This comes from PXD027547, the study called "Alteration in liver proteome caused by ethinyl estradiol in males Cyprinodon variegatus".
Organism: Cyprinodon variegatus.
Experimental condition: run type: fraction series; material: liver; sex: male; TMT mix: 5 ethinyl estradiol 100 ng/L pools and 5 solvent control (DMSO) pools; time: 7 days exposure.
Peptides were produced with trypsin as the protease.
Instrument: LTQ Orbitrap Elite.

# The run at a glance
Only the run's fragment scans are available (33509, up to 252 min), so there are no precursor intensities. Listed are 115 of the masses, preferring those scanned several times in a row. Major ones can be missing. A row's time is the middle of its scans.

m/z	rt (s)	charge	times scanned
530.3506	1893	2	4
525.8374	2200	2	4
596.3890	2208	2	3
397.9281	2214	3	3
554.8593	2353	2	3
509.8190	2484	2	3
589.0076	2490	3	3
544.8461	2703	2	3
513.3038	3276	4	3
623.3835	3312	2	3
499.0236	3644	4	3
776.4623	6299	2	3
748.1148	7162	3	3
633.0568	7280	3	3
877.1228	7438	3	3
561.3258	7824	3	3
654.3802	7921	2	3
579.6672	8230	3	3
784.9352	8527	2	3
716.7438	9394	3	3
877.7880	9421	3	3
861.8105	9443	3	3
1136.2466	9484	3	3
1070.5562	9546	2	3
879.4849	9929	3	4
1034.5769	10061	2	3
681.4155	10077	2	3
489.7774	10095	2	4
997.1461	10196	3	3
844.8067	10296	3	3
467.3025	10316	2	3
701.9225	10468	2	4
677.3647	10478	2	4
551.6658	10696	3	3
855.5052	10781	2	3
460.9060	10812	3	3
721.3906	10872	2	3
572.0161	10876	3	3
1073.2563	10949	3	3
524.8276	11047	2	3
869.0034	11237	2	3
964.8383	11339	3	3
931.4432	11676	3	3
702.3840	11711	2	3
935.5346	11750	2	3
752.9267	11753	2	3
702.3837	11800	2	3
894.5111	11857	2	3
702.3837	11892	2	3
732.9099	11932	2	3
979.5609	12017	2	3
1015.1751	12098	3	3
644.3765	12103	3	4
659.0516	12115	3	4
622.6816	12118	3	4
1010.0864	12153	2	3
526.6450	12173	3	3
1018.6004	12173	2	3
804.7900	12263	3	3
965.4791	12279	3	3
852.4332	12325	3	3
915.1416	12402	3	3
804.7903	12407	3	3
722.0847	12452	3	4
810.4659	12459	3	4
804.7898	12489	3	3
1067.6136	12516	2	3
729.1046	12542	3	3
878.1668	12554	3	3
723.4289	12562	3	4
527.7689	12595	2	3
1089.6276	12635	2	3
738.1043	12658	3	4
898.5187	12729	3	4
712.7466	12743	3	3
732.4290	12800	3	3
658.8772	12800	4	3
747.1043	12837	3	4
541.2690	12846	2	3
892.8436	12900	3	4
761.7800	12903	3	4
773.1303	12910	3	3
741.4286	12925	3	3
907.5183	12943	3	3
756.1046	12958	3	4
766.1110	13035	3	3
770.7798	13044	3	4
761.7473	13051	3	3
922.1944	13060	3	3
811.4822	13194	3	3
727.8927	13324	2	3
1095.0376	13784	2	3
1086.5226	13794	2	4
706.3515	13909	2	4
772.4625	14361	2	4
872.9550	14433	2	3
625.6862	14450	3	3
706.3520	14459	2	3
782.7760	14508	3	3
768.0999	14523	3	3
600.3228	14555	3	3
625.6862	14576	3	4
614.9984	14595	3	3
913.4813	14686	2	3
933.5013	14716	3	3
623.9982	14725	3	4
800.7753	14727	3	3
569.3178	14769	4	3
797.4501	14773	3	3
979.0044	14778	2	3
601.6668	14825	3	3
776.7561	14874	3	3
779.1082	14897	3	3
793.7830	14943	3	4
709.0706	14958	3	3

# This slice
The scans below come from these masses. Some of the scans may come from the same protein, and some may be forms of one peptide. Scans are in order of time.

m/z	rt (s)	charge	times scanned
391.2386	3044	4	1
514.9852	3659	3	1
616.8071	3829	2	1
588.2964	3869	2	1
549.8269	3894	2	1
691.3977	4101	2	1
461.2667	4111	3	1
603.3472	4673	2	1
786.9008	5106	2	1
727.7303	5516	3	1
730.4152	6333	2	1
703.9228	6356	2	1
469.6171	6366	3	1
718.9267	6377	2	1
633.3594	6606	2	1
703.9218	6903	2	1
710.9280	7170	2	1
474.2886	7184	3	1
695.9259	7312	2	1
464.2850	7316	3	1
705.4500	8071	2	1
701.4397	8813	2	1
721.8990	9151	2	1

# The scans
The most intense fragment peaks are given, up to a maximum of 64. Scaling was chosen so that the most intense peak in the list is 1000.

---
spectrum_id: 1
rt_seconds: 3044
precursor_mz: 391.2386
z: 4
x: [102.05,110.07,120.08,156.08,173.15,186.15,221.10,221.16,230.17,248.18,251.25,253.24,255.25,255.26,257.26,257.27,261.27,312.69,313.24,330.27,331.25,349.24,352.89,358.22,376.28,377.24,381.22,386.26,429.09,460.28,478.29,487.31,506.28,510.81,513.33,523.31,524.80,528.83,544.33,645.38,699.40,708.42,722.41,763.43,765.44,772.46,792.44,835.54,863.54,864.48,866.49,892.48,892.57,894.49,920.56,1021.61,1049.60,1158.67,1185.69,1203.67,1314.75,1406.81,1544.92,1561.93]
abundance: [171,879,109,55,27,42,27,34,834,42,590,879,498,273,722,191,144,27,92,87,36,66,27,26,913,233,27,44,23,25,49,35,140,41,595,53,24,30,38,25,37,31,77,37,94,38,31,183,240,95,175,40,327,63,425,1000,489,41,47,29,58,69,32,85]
Ions assigned:
y1 +K(tmt): 376.28
y2 +H: 513.33
y4 +GE: 699.40
y5^2 +K(tmt): 528.83
y5^3: 352.89
b1 +(tmt)-F: 377.24
b2 +E: 506.28
b3 +K(tmt): 863.54
b4 +G: 920.56
b5 +E: 1049.60
y3-H2O^2: 312.69
a1: 349.24
a2: 478.29
a3: 835.54
a4: 892.57
a5: 1021.61
precursor: 1561.93
internal-EK(tmt)G: 544.33
Imm-E: 102.05
Imm-H: 110.07
Imm-F: 120.08
intact tag: 230.17
Proposed peptide: (tmt)-FEK(tmt)GEHK(tmt), 99%
From: Glutathione S-transferase rho (A0A3Q2E7J5)

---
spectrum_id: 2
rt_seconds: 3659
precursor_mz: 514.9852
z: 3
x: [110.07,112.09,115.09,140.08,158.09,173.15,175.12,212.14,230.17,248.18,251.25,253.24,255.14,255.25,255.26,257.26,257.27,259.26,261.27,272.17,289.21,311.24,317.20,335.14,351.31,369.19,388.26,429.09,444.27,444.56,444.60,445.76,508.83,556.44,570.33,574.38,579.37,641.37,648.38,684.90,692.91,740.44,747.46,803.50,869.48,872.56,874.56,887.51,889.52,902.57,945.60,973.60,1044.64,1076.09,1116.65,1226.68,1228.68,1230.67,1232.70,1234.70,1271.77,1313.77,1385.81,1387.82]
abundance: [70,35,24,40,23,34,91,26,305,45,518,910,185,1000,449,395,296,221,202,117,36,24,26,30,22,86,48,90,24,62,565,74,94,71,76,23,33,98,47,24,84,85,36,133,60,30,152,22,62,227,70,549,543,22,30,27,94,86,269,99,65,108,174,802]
Ions assigned:
y1 +R: 175.12
y2 +P: 272.17
y5 +AIN: 570.33
y6 +A: 641.37
y7 +V: 740.44
y8 +E: 869.48
b1 +(tmt)-S: 317.20
b3 +K(tmt)E: 803.50
b4 +V: 902.57
b5 +A: 973.60
b6 +A: 1044.64
b7^2 +I: 579.37
b8 +N: 1271.77
y1-NH3: 158.09
y2-NH3: 255.14
y3-NH3: 369.19
a1: 289.21
Imm-R-NH3: 112.09
intact tag: 230.17
Proposed peptide: (tmt)-SK(tmt)EVAAINPR, 99%
From: Glutathione S-transferase rho (A0A3Q2E7J5)

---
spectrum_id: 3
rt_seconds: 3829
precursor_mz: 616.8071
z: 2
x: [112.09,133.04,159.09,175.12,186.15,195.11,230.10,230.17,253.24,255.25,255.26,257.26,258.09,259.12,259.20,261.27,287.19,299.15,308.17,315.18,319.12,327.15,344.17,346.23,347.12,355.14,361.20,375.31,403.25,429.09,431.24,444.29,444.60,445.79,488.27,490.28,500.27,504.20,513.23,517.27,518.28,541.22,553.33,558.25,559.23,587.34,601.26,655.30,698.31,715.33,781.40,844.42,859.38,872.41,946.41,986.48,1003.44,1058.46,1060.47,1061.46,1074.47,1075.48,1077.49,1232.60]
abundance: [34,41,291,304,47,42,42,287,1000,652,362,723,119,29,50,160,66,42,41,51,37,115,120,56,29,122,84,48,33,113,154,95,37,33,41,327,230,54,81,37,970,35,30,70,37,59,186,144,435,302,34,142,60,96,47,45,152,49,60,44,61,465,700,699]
Ions assigned:
y1 +R: 175.12
y2 +W: 361.20
y5 +PPC(cam): 715.33
y7 +GS: 859.38
y8 +S: 946.41
b1 +(tmt)-G: 287.19
b3 +SG: 431.24
b4 +S: 518.28
b7 +PPC(cam): 872.41
y2-NH3: 344.17
y3-NH3: 504.20
y4-NH3: 601.26
y5-NH3: 698.31
b4-H2O: 500.27
a1: 259.20
a2: 346.23
a3: 403.25
a4: 490.28
a7: 844.42
precursor: 1232.60
internal-PPC(cam): 355.14
internal-PPC(cam)W: 541.22
Imm-R-NH3: 112.09
Imm-C(cam): 133.04
Imm-W: 159.09
intact tag: 230.17
Proposed peptide: (tmt)-GSGSPPC(cam)WR, 99%
From: Glutathione S-transferase rho (A0A3Q2E7J5)

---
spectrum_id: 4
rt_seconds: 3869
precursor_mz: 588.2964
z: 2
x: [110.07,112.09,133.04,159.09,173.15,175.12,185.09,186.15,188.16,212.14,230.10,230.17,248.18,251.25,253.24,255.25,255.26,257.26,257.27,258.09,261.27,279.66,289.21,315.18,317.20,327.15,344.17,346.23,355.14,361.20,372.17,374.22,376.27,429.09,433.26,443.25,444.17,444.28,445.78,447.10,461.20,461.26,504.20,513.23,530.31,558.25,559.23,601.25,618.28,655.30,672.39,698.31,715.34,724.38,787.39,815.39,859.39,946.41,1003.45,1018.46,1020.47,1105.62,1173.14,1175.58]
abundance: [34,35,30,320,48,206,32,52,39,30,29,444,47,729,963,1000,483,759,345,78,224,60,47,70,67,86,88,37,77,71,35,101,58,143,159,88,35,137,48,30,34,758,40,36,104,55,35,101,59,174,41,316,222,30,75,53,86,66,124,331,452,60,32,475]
Compared with scan 3, the neutral mass is about 57.02 Da lighter. Recurring here: that scan's y1, y2, y5 and y7. Moved by the same mass: that scan's b3 to 374.22 (b2 here), b4 to 461.26 (b3 here), b7 to 815.39 (b6 here).
Ions assigned:
y1 +R: 175.12
y2 +W: 361.20
y4 +PC(cam): 618.28
y5 +P: 715.34
y7 +GS: 859.39
b1 +(tmt)-S: 317.20
b2 +G: 374.22
b3 +S: 461.26
b6 +PPC(cam): 815.39
y2-NH3: 344.17
y3-NH3: 504.20
y4-NH3: 601.25
y5-NH3: 698.31
b3-H2O: 443.25
a1: 289.21
a2: 346.23
a3: 433.26
a6: 787.39
precursor: 1175.58
internal-PPC(cam): 355.14
internal-PC(cam)W: 444.17
Imm-R-NH3: 112.09
Imm-C(cam): 133.04
Imm-W: 159.09
intact tag: 230.17
Proposed peptide: (tmt)-SGSPPC(cam)WR, 99%
From: Glutathione S-transferase rho (A0A3Q2E7J5)

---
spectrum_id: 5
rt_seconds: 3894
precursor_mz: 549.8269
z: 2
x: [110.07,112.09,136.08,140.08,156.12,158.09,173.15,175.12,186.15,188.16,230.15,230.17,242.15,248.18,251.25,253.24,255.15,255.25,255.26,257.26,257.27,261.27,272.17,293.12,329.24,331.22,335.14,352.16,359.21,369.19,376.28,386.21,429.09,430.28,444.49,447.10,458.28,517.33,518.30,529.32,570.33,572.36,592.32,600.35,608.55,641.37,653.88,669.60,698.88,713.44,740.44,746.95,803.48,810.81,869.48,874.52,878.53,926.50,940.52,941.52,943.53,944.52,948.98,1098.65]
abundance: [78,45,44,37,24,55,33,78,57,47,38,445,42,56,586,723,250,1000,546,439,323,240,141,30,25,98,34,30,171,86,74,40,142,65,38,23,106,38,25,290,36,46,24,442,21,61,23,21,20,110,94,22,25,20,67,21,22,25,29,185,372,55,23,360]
Compared with scan 2, this peptide measures about 444.29 Da lighter. Recurring here: scan 2's y1, y2, y5, y6 and y7. Shifted by that mass: scan 2's b3 to 359.21 (b1 here), b4 to 458.28 (b2 here), b5 to 529.32 (b3 here), b6 to 600.35 (b4 here).
Ions assigned:
y1 +R: 175.12
y2 +P: 272.17
y3 +N: 386.21
y5 +AI: 570.33
y6 +A: 641.37
y7 +V: 740.44
b1 +(tmt)-E: 359.21
b2 +V: 458.28
b3 +A: 529.32
b4 +A: 600.35
b5 +I: 713.44
y1-NH3: 158.09
y2-NH3: 255.15
y3-NH3: 369.19
a1: 331.22
a2: 430.28
a4: 572.36
precursor: 1098.65
internal-VAA: 242.15
Imm-R-NH3: 112.09
intact tag: 230.17
Proposed peptide: (tmt)-EVAAINPR, 99%
From: Glutathione S-transferase rho (A0A3Q2E7J5)

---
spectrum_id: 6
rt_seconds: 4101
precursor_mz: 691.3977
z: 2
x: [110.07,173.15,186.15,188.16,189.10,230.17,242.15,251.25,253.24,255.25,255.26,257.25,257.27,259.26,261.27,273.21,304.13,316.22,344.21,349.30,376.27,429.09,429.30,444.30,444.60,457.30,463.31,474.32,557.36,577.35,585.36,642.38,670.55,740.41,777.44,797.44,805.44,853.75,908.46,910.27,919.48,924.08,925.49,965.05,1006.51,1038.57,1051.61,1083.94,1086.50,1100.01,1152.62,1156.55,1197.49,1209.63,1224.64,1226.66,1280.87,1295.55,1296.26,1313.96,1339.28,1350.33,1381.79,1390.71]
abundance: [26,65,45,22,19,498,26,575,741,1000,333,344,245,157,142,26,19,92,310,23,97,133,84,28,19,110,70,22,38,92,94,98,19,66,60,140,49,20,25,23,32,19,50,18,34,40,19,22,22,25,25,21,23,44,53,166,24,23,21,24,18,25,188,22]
Ions assigned:
y1 +K(tmt): 376.27
y2 +S: 463.31
y3 +N: 577.35
y4 +Y: 740.41
y5 +G: 797.44
y6 +Q: 925.49
y7 +L: 1038.57
b1 +(tmt)-N: 344.21
b2 +L: 457.30
b3 +Q: 585.36
b4 +G: 642.38
b5 +Y: 805.44
b6 +N: 919.48
b7 +S: 1006.51
y6-NH3: 908.46
a1: 316.22
a2: 429.30
a3: 557.36
a5: 777.44
precursor: 1381.79
intact tag: 230.17
Proposed peptide: (tmt)-NLQGYNSK(tmt), 99%
From: Glutathione S-transferase rho (A0A3Q2E7J5)

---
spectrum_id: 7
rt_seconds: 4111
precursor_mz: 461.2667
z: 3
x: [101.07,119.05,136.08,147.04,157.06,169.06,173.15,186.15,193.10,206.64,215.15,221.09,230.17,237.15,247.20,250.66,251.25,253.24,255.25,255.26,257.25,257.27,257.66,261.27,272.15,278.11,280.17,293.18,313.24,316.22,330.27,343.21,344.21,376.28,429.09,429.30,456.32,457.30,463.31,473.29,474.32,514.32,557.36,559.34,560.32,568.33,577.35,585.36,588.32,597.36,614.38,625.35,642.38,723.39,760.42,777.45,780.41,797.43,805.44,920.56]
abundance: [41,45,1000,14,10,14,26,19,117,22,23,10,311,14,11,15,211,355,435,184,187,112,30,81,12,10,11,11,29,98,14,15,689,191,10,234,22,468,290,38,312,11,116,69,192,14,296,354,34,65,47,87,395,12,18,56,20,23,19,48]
Same neutral mass as scan 6, in a different charge state and at about the same time. Shared peaks include scan 6's b2, b3, b4, b5, y1, y2, y3 and y5.
Ions assigned:
y1 +K(tmt): 376.28
y2 +S: 463.31
y3 +N: 577.35
y5 +GY: 797.43
b1 +(tmt)-N: 344.21
b2 +L: 457.30
b3 +Q: 585.36
b4 +G: 642.38
b5 +Y: 805.44
y3-H2O: 559.34
y3-NH3: 560.32
y3-H2O^2: 280.17
y4-NH3: 723.39
y5-NH3: 780.41
b3-NH3: 568.33
b4-NH3: 625.35
a1: 316.22
a2: 429.30
a3: 557.36
a4: 614.38
a5: 777.45
internal-GY-CO: 193.10
internal-GY: 221.09
internal-YN: 278.11
Imm-Q: 101.07
Imm-Y: 136.08
intact tag: 230.17
Proposed peptide: (tmt)-NLQGYNSK(tmt), 99%
From: Glutathione S-transferase rho (A0A3Q2E7J5)

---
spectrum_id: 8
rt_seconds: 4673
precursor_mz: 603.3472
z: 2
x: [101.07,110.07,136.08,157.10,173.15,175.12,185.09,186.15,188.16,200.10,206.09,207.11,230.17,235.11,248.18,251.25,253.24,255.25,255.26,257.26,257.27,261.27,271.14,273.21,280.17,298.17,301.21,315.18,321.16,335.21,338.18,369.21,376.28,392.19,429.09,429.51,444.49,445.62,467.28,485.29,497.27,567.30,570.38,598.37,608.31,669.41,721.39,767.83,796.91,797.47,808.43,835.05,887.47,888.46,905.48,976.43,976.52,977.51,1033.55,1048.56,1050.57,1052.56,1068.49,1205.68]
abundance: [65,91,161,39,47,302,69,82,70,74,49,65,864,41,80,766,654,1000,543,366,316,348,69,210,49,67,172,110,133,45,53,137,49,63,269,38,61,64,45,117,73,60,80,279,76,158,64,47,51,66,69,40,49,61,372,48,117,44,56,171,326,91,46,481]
Ions assigned:
y1 +R: 175.12
y2 +Y: 338.18
y5 +AQA: 608.31
y6 +L: 721.39
y7 +S: 808.43
y8 +P: 905.48
b1 +(tmt)-A: 301.21
b3 +PS: 485.29
b4 +L: 598.37
b5 +A: 669.41
b6 +Q: 797.47
y2-NH3: 321.16
y3-NH3: 392.19
y8-H2O: 887.47
y8-NH3: 888.46
b3-H2O: 467.28
a1: 273.21
a4: 570.38
precursor: 1205.68
internal-AQA: 271.14
internal-PSL-H2O: 280.17
internal-PSL: 298.17
internal-PSLA: 369.21
internal-PSLAQ: 497.27
Imm-Q: 101.07
Imm-Y: 136.08
intact tag: 230.17
Proposed peptide: (tmt)-APSLAQAYR, 99%
From: Uncharacterized protein (A0A3Q2DQV7)

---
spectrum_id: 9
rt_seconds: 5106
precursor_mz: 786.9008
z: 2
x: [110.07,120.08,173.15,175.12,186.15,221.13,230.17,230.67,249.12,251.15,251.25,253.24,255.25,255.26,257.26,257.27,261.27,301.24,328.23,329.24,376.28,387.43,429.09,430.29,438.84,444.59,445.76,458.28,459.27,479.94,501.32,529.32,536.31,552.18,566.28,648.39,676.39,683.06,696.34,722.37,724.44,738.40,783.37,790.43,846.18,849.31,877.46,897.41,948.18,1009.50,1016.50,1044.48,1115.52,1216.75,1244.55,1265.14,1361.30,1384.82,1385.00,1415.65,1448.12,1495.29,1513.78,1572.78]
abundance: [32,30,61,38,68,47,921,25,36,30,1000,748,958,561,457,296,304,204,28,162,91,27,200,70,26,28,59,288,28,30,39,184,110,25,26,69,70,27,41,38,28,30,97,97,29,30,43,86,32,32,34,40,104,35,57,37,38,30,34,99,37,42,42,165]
Ions assigned:
y1 +K(tmt): 376.28
y2 +C(cam): 536.31
y3 +C(cam): 696.34
y4 +S: 783.37
y5 +N: 897.41
y6 +F: 1044.48
y7 +A: 1115.52
y8 +E: 1244.55
b1 +(tmt)-V: 329.24
b2 +E: 458.28
b3 +A: 529.32
b4 +F: 676.39
b5 +N: 790.43
b6 +S: 877.46
a1: 301.24
a2: 430.29
a3: 501.32
a4: 648.39
precursor: 1572.78
Imm-F: 120.08
intact tag: 230.17
Proposed peptide: (tmt)-VEAFNSC(cam)C(cam)K(tmt), 99%
From: COX assembly mitochondrial protein (A0A3Q2DK26)

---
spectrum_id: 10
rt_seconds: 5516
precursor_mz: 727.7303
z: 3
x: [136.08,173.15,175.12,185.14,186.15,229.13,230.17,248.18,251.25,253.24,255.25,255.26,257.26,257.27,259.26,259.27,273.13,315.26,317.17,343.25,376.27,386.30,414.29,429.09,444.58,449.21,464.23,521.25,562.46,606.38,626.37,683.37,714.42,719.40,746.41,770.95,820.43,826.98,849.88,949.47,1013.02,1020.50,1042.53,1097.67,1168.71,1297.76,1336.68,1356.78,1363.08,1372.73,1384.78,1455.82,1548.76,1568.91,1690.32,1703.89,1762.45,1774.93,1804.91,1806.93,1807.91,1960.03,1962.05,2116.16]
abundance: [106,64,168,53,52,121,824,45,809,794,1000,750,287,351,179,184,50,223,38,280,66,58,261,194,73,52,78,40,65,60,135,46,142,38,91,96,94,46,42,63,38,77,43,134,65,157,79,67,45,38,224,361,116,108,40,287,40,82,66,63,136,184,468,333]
Ions assigned:
y1 +R: 175.12
b1 +(tmt)-L: 343.25
b2 +A: 414.29
b4 +PD: 626.37
b6 +NK(tmt): 1097.67
b7 +A: 1168.71
b8 +E: 1297.76
b9 +S: 1384.78
b10 +A: 1455.82
b11 +L: 1568.91
y3-NH3: 449.21
y7-CH4SO: 820.43
y8-CH4SO: 949.47
y9-CH4SO: 1020.50
y13-CH4SO: 1703.89
y14-CH4SO: 1774.93
a1: 315.26
a2: 386.30
a9: 1356.78
Imm-Y: 136.08
intact tag: 230.17
Proposed peptide: (tmt)-LAPDNK(tmt)AESALM(ox)YQR, 99%
From: Glutathione S-transferase rho (A0A3Q2E7J5)

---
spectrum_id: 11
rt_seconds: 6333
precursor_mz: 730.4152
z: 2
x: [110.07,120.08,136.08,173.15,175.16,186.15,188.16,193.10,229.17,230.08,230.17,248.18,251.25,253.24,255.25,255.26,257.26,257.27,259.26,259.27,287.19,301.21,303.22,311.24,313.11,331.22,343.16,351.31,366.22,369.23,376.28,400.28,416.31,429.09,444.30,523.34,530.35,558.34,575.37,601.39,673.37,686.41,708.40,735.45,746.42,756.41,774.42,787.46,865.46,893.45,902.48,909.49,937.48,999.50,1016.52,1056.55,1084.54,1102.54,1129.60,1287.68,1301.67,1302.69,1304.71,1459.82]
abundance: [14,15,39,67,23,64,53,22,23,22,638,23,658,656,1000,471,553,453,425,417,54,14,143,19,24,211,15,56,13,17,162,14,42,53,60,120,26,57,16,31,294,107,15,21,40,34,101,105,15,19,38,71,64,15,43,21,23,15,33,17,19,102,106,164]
Ions assigned:
y1 +K(tmt): 376.28
y2 +F: 523.34
y3 +Y: 686.41
y4 +T: 787.46
y5 +D: 902.48
y6 +N: 1016.52
y7 +L: 1129.60
b1 +(tmt)-T: 331.22
b2 +L: 444.30
b3 +N: 558.34
b4 +D: 673.37
b5 +T: 774.42
b6 +Y: 937.48
b7 +F: 1084.54
y6-NH3: 999.50
b5-H2O: 756.41
a1: 303.22
a2: 416.31
a3: 530.35
a5: 746.42
a6: 909.49
a7: 1056.55
precursor: 1459.82
internal-LND: 343.16
Imm-F: 120.08
Imm-Y: 136.08
intact tag: 230.17
Proposed peptide: (tmt)-TLNDTYFK(tmt), 99%
From: Large ribosomal subunit protein eL6 (A0A3Q2EC37)

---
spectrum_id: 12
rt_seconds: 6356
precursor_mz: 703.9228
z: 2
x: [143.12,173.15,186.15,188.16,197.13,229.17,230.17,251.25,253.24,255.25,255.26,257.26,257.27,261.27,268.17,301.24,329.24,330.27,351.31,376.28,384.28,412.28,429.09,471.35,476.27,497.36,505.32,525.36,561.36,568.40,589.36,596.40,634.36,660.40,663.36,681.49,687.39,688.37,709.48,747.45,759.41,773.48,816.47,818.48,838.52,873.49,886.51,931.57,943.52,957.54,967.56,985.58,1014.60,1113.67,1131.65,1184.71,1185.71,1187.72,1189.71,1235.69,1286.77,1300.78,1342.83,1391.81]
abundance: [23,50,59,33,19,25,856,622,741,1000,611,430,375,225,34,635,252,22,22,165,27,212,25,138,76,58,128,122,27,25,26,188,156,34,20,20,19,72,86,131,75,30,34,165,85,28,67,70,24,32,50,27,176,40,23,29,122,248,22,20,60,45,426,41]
Ions assigned:
y1 +K(tmt): 376.28
y2 +E: 505.32
y3 +E: 634.36
y4 +L: 747.45
y5 +A: 818.48
y6 +I: 931.57
b1 +(tmt)-V: 329.24
b2 +M(ox): 476.27
b3 +I: 589.36
b4 +A: 660.40
b5 +L: 773.48
y7-CH4SO: 1014.60
b2-CH4SO: 412.28
b3-CH4SO: 525.36
b4-CH4SO: 596.40
b5-CH4SO: 709.48
b6-CH4SO: 838.52
b7-CH4SO: 967.56
a1: 301.24
a3: 561.36
intact tag: 230.17
Proposed peptide: (tmt)-VM(ox)IALEEK(tmt), 99%
From: Glutathione S-transferase rho (A0A3Q2E7J5)

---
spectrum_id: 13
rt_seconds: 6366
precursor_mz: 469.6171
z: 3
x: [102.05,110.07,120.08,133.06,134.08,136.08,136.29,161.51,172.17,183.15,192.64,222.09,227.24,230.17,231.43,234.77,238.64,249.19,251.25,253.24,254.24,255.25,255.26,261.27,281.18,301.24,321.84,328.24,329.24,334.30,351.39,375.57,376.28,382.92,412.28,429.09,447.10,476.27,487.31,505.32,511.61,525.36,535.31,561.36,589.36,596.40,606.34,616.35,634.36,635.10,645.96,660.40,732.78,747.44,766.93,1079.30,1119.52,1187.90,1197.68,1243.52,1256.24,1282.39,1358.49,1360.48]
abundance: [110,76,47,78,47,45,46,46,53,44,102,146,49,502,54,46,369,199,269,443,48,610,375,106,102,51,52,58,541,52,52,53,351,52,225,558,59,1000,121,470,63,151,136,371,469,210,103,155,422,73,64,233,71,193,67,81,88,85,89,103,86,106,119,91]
The same neutral mass as scan 12, in a different charge state and at about the same time. The peaks in common include scan 12's b1, b2, b3, b4, y1, y2, y3 and y4.
Ions assigned:
y1 +K(tmt): 376.28
y2 +E: 505.32
y3 +E: 634.36
y4 +L: 747.44
b1 +(tmt)-V: 329.24
b2 +M(ox): 476.27
b3 +I: 589.36
b4 +A: 660.40
y2-H2O: 487.31
y3-H2O: 616.35
b2-CH4SO: 412.28
b3-CH4SO: 525.36
b4-CH4SO: 596.40
a1: 301.24
a3: 561.36
Imm-E: 102.05
intact tag: 230.17
Proposed peptide: (tmt)-VM(ox)IALEEK(tmt), 99%
From: Glutathione S-transferase rho (A0A3Q2E7J5)

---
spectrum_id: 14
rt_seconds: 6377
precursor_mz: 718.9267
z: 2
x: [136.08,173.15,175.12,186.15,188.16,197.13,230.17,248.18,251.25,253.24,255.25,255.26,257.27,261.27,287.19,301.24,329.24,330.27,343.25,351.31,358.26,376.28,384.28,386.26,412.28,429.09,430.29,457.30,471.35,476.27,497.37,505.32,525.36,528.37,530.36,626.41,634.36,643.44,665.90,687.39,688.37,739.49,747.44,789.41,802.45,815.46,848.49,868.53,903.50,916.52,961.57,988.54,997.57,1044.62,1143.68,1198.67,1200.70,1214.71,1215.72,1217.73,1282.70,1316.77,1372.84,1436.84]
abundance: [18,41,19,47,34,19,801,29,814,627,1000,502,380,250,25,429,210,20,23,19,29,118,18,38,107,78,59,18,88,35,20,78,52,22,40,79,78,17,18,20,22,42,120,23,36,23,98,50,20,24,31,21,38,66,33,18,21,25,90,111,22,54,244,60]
Ions assigned:
y1 +K(tmt): 376.28
y2 +E: 505.32
y3 +E: 634.36
y4 +L: 747.44
y5 +T: 848.49
y6 +I: 961.57
b1 +(tmt)-V: 329.24
b2 +M(ox): 476.27
y1-H2O: 358.26
y7-CH4SO: 1044.62
b2-CH4SO: 412.28
b3-CH4SO: 525.36
b4-CH4SO: 626.41
b5-CH4SO: 739.49
b6-CH4SO: 868.53
b7-CH4SO: 997.57
a1: 301.24
precursor: 1436.84
intact tag: 230.17
Proposed peptide: (tmt)-VM(ox)ITLEEK(tmt), 99%
From: a variant or close relative of Glutathione S-transferase rho (A0A3Q2E7J5)

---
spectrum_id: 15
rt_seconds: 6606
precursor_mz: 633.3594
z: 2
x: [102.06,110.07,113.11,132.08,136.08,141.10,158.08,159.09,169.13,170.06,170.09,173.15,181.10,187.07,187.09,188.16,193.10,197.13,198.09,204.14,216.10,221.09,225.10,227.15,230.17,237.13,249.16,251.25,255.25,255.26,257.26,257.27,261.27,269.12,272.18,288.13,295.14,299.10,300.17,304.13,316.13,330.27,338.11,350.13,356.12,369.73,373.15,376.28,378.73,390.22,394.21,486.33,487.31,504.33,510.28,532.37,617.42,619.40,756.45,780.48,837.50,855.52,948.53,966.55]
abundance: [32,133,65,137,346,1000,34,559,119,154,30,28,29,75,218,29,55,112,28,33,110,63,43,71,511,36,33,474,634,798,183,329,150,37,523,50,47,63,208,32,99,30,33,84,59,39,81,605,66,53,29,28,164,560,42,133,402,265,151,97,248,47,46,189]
Ions assigned:
y1 +K(tmt): 376.28
y2 +Q: 504.33
y3 +L: 617.42
y4 +Y: 780.48
y5 +G: 837.50
y6 +E: 966.55
b2 +LW: 300.17
y2-H2O: 486.33
y2-NH3: 487.31
y6-H2O: 948.53
a2: 272.18
internal-EGY: 350.13
internal-WEG: 373.15
Imm-E: 102.06
Imm-Y: 136.08
Imm-W: 159.09
intact tag: 230.17
Proposed peptide: LWEGYLQK(tmt), 98%
From: Glutathione S-transferase rho (A0A3Q2E7J5)

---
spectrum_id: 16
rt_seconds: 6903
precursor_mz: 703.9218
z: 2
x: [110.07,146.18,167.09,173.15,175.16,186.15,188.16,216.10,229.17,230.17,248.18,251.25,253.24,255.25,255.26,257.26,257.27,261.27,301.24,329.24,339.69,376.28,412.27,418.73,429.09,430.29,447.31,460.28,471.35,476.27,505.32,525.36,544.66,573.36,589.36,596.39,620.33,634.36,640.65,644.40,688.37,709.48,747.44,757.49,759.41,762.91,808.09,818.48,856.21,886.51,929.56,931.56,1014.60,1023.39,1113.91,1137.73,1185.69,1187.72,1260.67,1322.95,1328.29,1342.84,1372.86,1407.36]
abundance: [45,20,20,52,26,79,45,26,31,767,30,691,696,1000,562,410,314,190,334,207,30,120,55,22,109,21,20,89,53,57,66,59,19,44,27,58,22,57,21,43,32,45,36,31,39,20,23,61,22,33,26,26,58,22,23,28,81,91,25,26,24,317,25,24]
The same neutral mass as scan 13, at another charge, but 9 min later. The peaks in common include scan 13's b1, b2, b3, y1, y2, y3 and y4.
Ions assigned:
y1 +K(tmt): 376.28
y2 +E: 505.32
y3 +E: 634.36
y4 +L: 747.44
y5 +A: 818.48
y6 +I: 931.56
b1 +(tmt)-V: 329.24
b2 +M(ox): 476.27
b3 +I: 589.36
y7-CH4SO: 1014.60
b2-CH4SO: 412.27
b3-CH4SO: 525.36
b4-CH4SO: 596.39
b5-CH4SO: 709.48
a1: 301.24
intact tag: 230.17
Proposed peptide: (tmt)-VM(ox)IALEEK(tmt), 90%
From: Glutathione S-transferase rho (A0A3Q2E7J5)

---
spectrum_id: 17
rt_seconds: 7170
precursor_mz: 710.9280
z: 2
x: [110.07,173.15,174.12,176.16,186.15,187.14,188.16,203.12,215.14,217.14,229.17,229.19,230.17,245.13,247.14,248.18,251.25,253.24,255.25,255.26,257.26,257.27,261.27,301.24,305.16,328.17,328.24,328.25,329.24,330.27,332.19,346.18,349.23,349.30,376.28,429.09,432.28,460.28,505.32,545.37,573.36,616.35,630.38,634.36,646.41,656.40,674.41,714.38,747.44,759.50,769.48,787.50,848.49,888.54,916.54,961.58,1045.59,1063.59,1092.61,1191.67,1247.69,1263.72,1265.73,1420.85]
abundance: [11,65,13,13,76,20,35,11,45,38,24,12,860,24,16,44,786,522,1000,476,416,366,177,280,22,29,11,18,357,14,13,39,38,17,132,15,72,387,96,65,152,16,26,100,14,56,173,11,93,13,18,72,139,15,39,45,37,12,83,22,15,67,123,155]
Compared with scan 14, this peptide measures about 16.00 Da lighter. Recurring here: that scan's b1, y1, y2, y3, y4, y5 and y6. Shifted by that mass: that scan's b2 to 460.28.
Ions assigned:
y1 +K(tmt): 376.28
y2 +E: 505.32
y3 +E: 634.36
y4 +L: 747.44
y5 +T: 848.49
y6 +I: 961.58
y7 +M: 1092.61
b1 +(tmt)-V: 329.24
b2 +M: 460.28
b3 +I: 573.36
b4 +T: 674.41
b5 +L: 787.50
b6 +E: 916.54
b7 +E: 1045.59
y3-H2O: 616.35
b4-H2O: 656.40
b5-H2O: 769.48
a1: 301.24
a2: 432.28
a3: 545.37
a4: 646.41
a5: 759.50
a6: 888.54
precursor: 1420.85
internal-MIT-H2O: 328.17
internal-MIT: 346.18
intact tag: 230.17
Proposed peptide: (tmt)-VMITLEEK(tmt), 99%
From: a variant or close relative of Glutathione S-transferase rho (A0A3Q2E7J5)

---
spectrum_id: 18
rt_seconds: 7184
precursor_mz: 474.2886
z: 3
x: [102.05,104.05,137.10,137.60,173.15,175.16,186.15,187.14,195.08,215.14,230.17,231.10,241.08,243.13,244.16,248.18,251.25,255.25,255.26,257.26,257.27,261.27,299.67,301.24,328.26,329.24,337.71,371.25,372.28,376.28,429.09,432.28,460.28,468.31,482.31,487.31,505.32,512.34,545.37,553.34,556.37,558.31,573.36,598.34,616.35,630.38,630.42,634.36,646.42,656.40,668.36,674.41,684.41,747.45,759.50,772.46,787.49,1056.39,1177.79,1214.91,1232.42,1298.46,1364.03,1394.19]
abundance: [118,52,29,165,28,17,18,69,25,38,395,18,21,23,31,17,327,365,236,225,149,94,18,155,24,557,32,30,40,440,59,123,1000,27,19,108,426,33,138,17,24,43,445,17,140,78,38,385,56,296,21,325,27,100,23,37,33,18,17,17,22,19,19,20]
Same neutral mass as scan 17, in a different charge state and at about the same time. Recurring here: scan 17's b2, b3, b4, b5, y1, y2, y3 and y4.
Ions assigned:
y1 +K(tmt): 376.28
y2 +E: 505.32
y3 +E: 634.36
y4 +L: 747.45
b1 +(tmt)-V: 329.24
b2 +M: 460.28
b3 +I: 573.36
b4 +T: 674.41
b5 +L: 787.49
y2-H2O: 487.31
y2-H2O^2: 244.16
y3-H2O: 616.35
b4-H2O: 656.40
a1: 301.24
a2: 432.28
a3: 545.37
a4: 646.42
a5: 759.50
internal-IT-CO: 187.14
internal-IT: 215.14
internal-LE: 243.13
Imm-E: 102.05
Imm-M: 104.05
intact tag: 230.17
Proposed peptide: (tmt)-VMITLEEK(tmt), 99%
From: a variant or close relative of Glutathione S-transferase rho (A0A3Q2E7J5)

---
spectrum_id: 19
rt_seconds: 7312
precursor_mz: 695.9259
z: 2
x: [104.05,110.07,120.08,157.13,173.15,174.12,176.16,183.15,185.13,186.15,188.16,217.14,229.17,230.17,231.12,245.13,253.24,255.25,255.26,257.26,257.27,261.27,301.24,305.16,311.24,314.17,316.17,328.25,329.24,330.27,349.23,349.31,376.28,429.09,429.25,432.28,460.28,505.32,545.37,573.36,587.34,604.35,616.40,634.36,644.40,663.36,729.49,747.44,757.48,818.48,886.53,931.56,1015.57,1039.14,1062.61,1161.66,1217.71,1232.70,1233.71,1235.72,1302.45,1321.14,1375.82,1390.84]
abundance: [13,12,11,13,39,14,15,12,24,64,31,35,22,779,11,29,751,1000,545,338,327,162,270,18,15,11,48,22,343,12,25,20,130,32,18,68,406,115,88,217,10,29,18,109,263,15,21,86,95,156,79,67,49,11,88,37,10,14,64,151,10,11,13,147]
Compared with scan 16, this peptide measures about 15.99 Da lighter. Recurring here: that scan's b1, y1, y2, y3, y4, y5 and y6. Shifted by that mass: scan 16's b2 to 460.28, b3 to 573.36.
Ions assigned:
y1 +K(tmt): 376.28
y2 +E: 505.32
y3 +E: 634.36
y4 +L: 747.44
y5 +A: 818.48
y6 +I: 931.56
y7 +M: 1062.61
b1 +(tmt)-V: 329.24
b2 +M: 460.28
b3 +I: 573.36
b4 +A: 644.40
b5 +L: 757.48
b6 +E: 886.53
b7 +E: 1015.57
a1: 301.24
a2: 432.28
a3: 545.37
a4: 616.40
a5: 729.49
precursor: 1390.84
internal-ALE: 314.17
internal-MIA: 316.17
internal-MIAL: 429.25
Imm-M: 104.05
intact tag: 230.17
Proposed peptide: (tmt)-VMIALEEK(tmt), 99%
From: Glutathione S-transferase rho (A0A3Q2E7J5)

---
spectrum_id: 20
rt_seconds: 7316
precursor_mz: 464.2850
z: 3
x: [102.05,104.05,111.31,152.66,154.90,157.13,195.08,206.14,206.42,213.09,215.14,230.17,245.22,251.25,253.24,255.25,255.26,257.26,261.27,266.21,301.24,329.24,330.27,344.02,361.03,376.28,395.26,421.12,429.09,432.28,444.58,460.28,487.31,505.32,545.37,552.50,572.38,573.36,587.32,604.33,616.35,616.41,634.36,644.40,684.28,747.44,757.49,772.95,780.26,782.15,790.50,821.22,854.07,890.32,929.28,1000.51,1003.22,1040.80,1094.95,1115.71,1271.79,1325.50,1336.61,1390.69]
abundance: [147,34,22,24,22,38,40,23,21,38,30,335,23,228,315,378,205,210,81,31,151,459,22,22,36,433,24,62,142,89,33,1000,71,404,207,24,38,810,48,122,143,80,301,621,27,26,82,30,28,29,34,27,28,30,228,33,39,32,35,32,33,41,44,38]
The same neutral mass as scan 19, at another charge and at about the same time. The peaks in common include that scan's b2, b3, b4, b5, y1, y2, y3 and y4.
Ions assigned:
y1 +K(tmt): 376.28
y2 +E: 505.32
y3 +E: 634.36
y4 +L: 747.44
b1 +(tmt)-V: 329.24
b2 +M: 460.28
b3 +I: 573.36
b4 +A: 644.40
b5 +L: 757.49
y2-H2O: 487.31
y3-H2O: 616.35
a1: 301.24
a2: 432.28
a3: 545.37
a4: 616.41
Imm-E: 102.05
Imm-M: 104.05
intact tag: 230.17
Proposed peptide: (tmt)-VMIALEEK(tmt), 99%
From: Glutathione S-transferase rho (A0A3Q2E7J5)

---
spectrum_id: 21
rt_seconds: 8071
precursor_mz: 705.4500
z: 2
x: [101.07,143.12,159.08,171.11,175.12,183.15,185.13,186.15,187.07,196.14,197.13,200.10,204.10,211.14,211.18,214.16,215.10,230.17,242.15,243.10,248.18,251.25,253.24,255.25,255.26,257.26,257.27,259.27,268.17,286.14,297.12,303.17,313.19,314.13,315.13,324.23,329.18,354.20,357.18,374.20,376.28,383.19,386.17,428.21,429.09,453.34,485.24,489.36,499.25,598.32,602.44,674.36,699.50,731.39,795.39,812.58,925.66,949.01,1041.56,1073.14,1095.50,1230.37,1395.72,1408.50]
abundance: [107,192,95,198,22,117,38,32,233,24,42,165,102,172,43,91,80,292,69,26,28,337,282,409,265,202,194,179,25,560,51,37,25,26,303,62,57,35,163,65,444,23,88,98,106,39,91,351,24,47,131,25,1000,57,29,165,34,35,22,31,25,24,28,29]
Ions assigned:
y1 +K(tmt): 376.28
y2 +I: 489.36
y3 +L: 602.44
y4 +P: 699.50
y5 +L: 812.58
y6 +I: 925.66
b2 +AV: 171.11
b3 +D: 286.14
b4 +A: 357.18
b5 +Q: 485.24
b6 +I: 598.32
a2: 143.12
a4: 329.18
internal-DA-CO: 159.08
internal-LP-CO: 183.15
internal-DA: 187.07
internal-AQ: 200.10
internal-LP: 211.14
internal-QI-CO: 214.16
internal-VD: 215.10
internal-QI: 242.15
internal-AQI: 313.19
internal-DAQ: 315.13
internal-ILP: 324.23
internal-DAQI: 428.21
Imm-Q: 101.07
intact tag: 230.17
Proposed peptide: AVDAQILPLIK(tmt), 99%
From: Large ribosomal subunit protein eL6 (A0A3Q2EC37)

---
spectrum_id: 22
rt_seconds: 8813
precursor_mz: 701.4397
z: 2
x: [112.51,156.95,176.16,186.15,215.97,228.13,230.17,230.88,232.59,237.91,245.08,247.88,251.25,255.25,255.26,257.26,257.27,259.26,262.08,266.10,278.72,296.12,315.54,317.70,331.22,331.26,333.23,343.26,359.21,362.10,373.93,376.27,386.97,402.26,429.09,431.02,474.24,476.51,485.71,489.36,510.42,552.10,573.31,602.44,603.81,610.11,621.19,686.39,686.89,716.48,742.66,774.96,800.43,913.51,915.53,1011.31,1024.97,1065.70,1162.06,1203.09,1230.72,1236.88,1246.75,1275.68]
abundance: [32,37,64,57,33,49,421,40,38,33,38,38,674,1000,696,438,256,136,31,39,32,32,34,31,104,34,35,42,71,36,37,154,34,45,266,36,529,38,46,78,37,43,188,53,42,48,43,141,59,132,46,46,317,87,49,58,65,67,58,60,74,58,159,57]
Ions assigned:
y1 +K(tmt): 376.27
y2 +L: 489.36
y3 +L: 602.44
y4 +N: 716.48
b1 +(tmt)-E: 359.21
b2 +D: 474.24
b3 +V: 573.31
b4 +L: 686.39
b5 +N: 800.43
b6 +L: 913.51
a1: 331.22
intact tag: 230.17
Proposed peptide: (tmt)-EDVLNLLK(tmt), 95%
From: Dihydrolipoamide acetyltransferase component of pyruvate dehydrogenase complex (A0A3Q2FNH4)

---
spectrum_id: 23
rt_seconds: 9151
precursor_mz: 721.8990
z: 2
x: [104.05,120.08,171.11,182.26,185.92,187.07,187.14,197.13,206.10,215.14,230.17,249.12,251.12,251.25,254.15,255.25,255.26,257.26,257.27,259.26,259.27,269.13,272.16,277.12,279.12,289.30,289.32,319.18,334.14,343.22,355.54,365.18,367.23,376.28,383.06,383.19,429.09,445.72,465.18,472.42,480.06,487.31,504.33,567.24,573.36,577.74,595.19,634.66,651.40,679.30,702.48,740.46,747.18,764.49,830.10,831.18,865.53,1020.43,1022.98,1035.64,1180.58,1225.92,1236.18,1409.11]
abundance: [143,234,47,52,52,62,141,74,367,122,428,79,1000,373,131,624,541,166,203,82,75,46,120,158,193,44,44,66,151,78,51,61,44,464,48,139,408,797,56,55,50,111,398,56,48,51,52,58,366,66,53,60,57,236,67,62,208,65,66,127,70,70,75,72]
Ions assigned:
y1 +K(tmt): 376.28
y2 +Q: 504.33
y3 +F: 651.40
y4 +L: 764.49
y5 +T: 865.53
y7 +GL: 1035.64
b2 +MF: 279.12
b4 +EG: 465.18
y2-NH3: 487.31
a2: 251.12
internal-GLT-H2O: 254.15
internal-GLT: 272.16
internal-FEG: 334.14
Imm-M: 104.05
Imm-F: 120.08
intact tag: 230.17
Proposed peptide: MFEGLTLFQK(tmt), 99%
From: Glutathione S-transferase rho (A0A3Q2E7J5)

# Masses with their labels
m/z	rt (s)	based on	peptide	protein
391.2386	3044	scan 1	(tmt)-FEK(tmt)GEHK(tmt)	Glutathione S-transferase rho (A0A3Q2E7J5)
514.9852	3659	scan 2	(tmt)-SK(tmt)EVAAINPR	Glutathione S-transferase rho (A0A3Q2E7J5)
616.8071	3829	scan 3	(tmt)-GSGSPPC(cam)WR	Glutathione S-transferase rho (A0A3Q2E7J5)
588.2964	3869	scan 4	(tmt)-SGSPPC(cam)WR	Glutathione S-transferase rho (A0A3Q2E7J5)
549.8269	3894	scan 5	(tmt)-EVAAINPR	Glutathione S-transferase rho (A0A3Q2E7J5)
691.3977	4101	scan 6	(tmt)-NLQGYNSK(tmt)	Glutathione S-transferase rho (A0A3Q2E7J5)
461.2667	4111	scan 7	(tmt)-NLQGYNSK(tmt)	Glutathione S-transferase rho (A0A3Q2E7J5)
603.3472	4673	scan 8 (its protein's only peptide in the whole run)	(tmt)-APSLAQAYR	Uncharacterized protein (A0A3Q2DQV7) (rests on one peptide)
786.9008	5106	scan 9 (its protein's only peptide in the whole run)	(tmt)-VEAFNSC(cam)C(cam)K(tmt)	COX assembly mitochondrial protein (A0A3Q2DK26) (rests on one peptide)
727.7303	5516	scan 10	(tmt)-LAPDNK(tmt)AESALM(ox)YQR	Glutathione S-transferase rho (A0A3Q2E7J5)
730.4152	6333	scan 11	(tmt)-TLNDTYFK(tmt)	Large ribosomal subunit protein eL6 (A0A3Q2EC37)
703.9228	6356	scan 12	(tmt)-VM(ox)IALEEK(tmt)	Glutathione S-transferase rho (A0A3Q2E7J5)
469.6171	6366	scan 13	(tmt)-VM(ox)IALEEK(tmt)	Glutathione S-transferase rho (A0A3Q2E7J5)
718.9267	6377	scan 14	(tmt)-VM(ox)ITLEEK(tmt)	a variant or close relative of Glutathione S-transferase rho (A0A3Q2E7J5)
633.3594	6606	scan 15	LWEGYLQK(tmt)	Glutathione S-transferase rho (A0A3Q2E7J5)
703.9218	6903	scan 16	(tmt)-VM(ox)IALEEK(tmt)	Glutathione S-transferase rho (A0A3Q2E7J5)
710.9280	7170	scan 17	(tmt)-VMITLEEK(tmt)	a variant or close relative of Glutathione S-transferase rho (A0A3Q2E7J5)
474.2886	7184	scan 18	(tmt)-VMITLEEK(tmt)	a variant or close relative of Glutathione S-transferase rho (A0A3Q2E7J5)
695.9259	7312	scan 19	(tmt)-VMIALEEK(tmt)	Glutathione S-transferase rho (A0A3Q2E7J5)
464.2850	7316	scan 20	(tmt)-VMIALEEK(tmt)	Glutathione S-transferase rho (A0A3Q2E7J5)
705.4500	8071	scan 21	AVDAQILPLIK(tmt)	Large ribosomal subunit protein eL6 (A0A3Q2EC37)
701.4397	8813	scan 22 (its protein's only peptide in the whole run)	(tmt)-EDVLNLLK(tmt)	Dihydrolipoamide acetyltransferase component of pyruvate dehydrogenase complex (A0A3Q2FNH4) (rests on one peptide)
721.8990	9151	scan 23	MFEGLTLFQK(tmt)	Glutathione S-transferase rho (A0A3Q2E7J5)

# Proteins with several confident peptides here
- Scans 1, 2, 3, 4, 5, 6, 7, 10, 12, 13, 14, 15, 16, 17, 18, 19, 20 and 23: 11 peptides of Glutathione S-transferase rho (A0A3Q2E7J5) or of its close relatives.
- Scans 11 and 21: 2 peptides of Large ribosomal subunit protein eL6 (A0A3Q2EC37). These scans cover residues 182-189 and 223-233 of its 259 residues.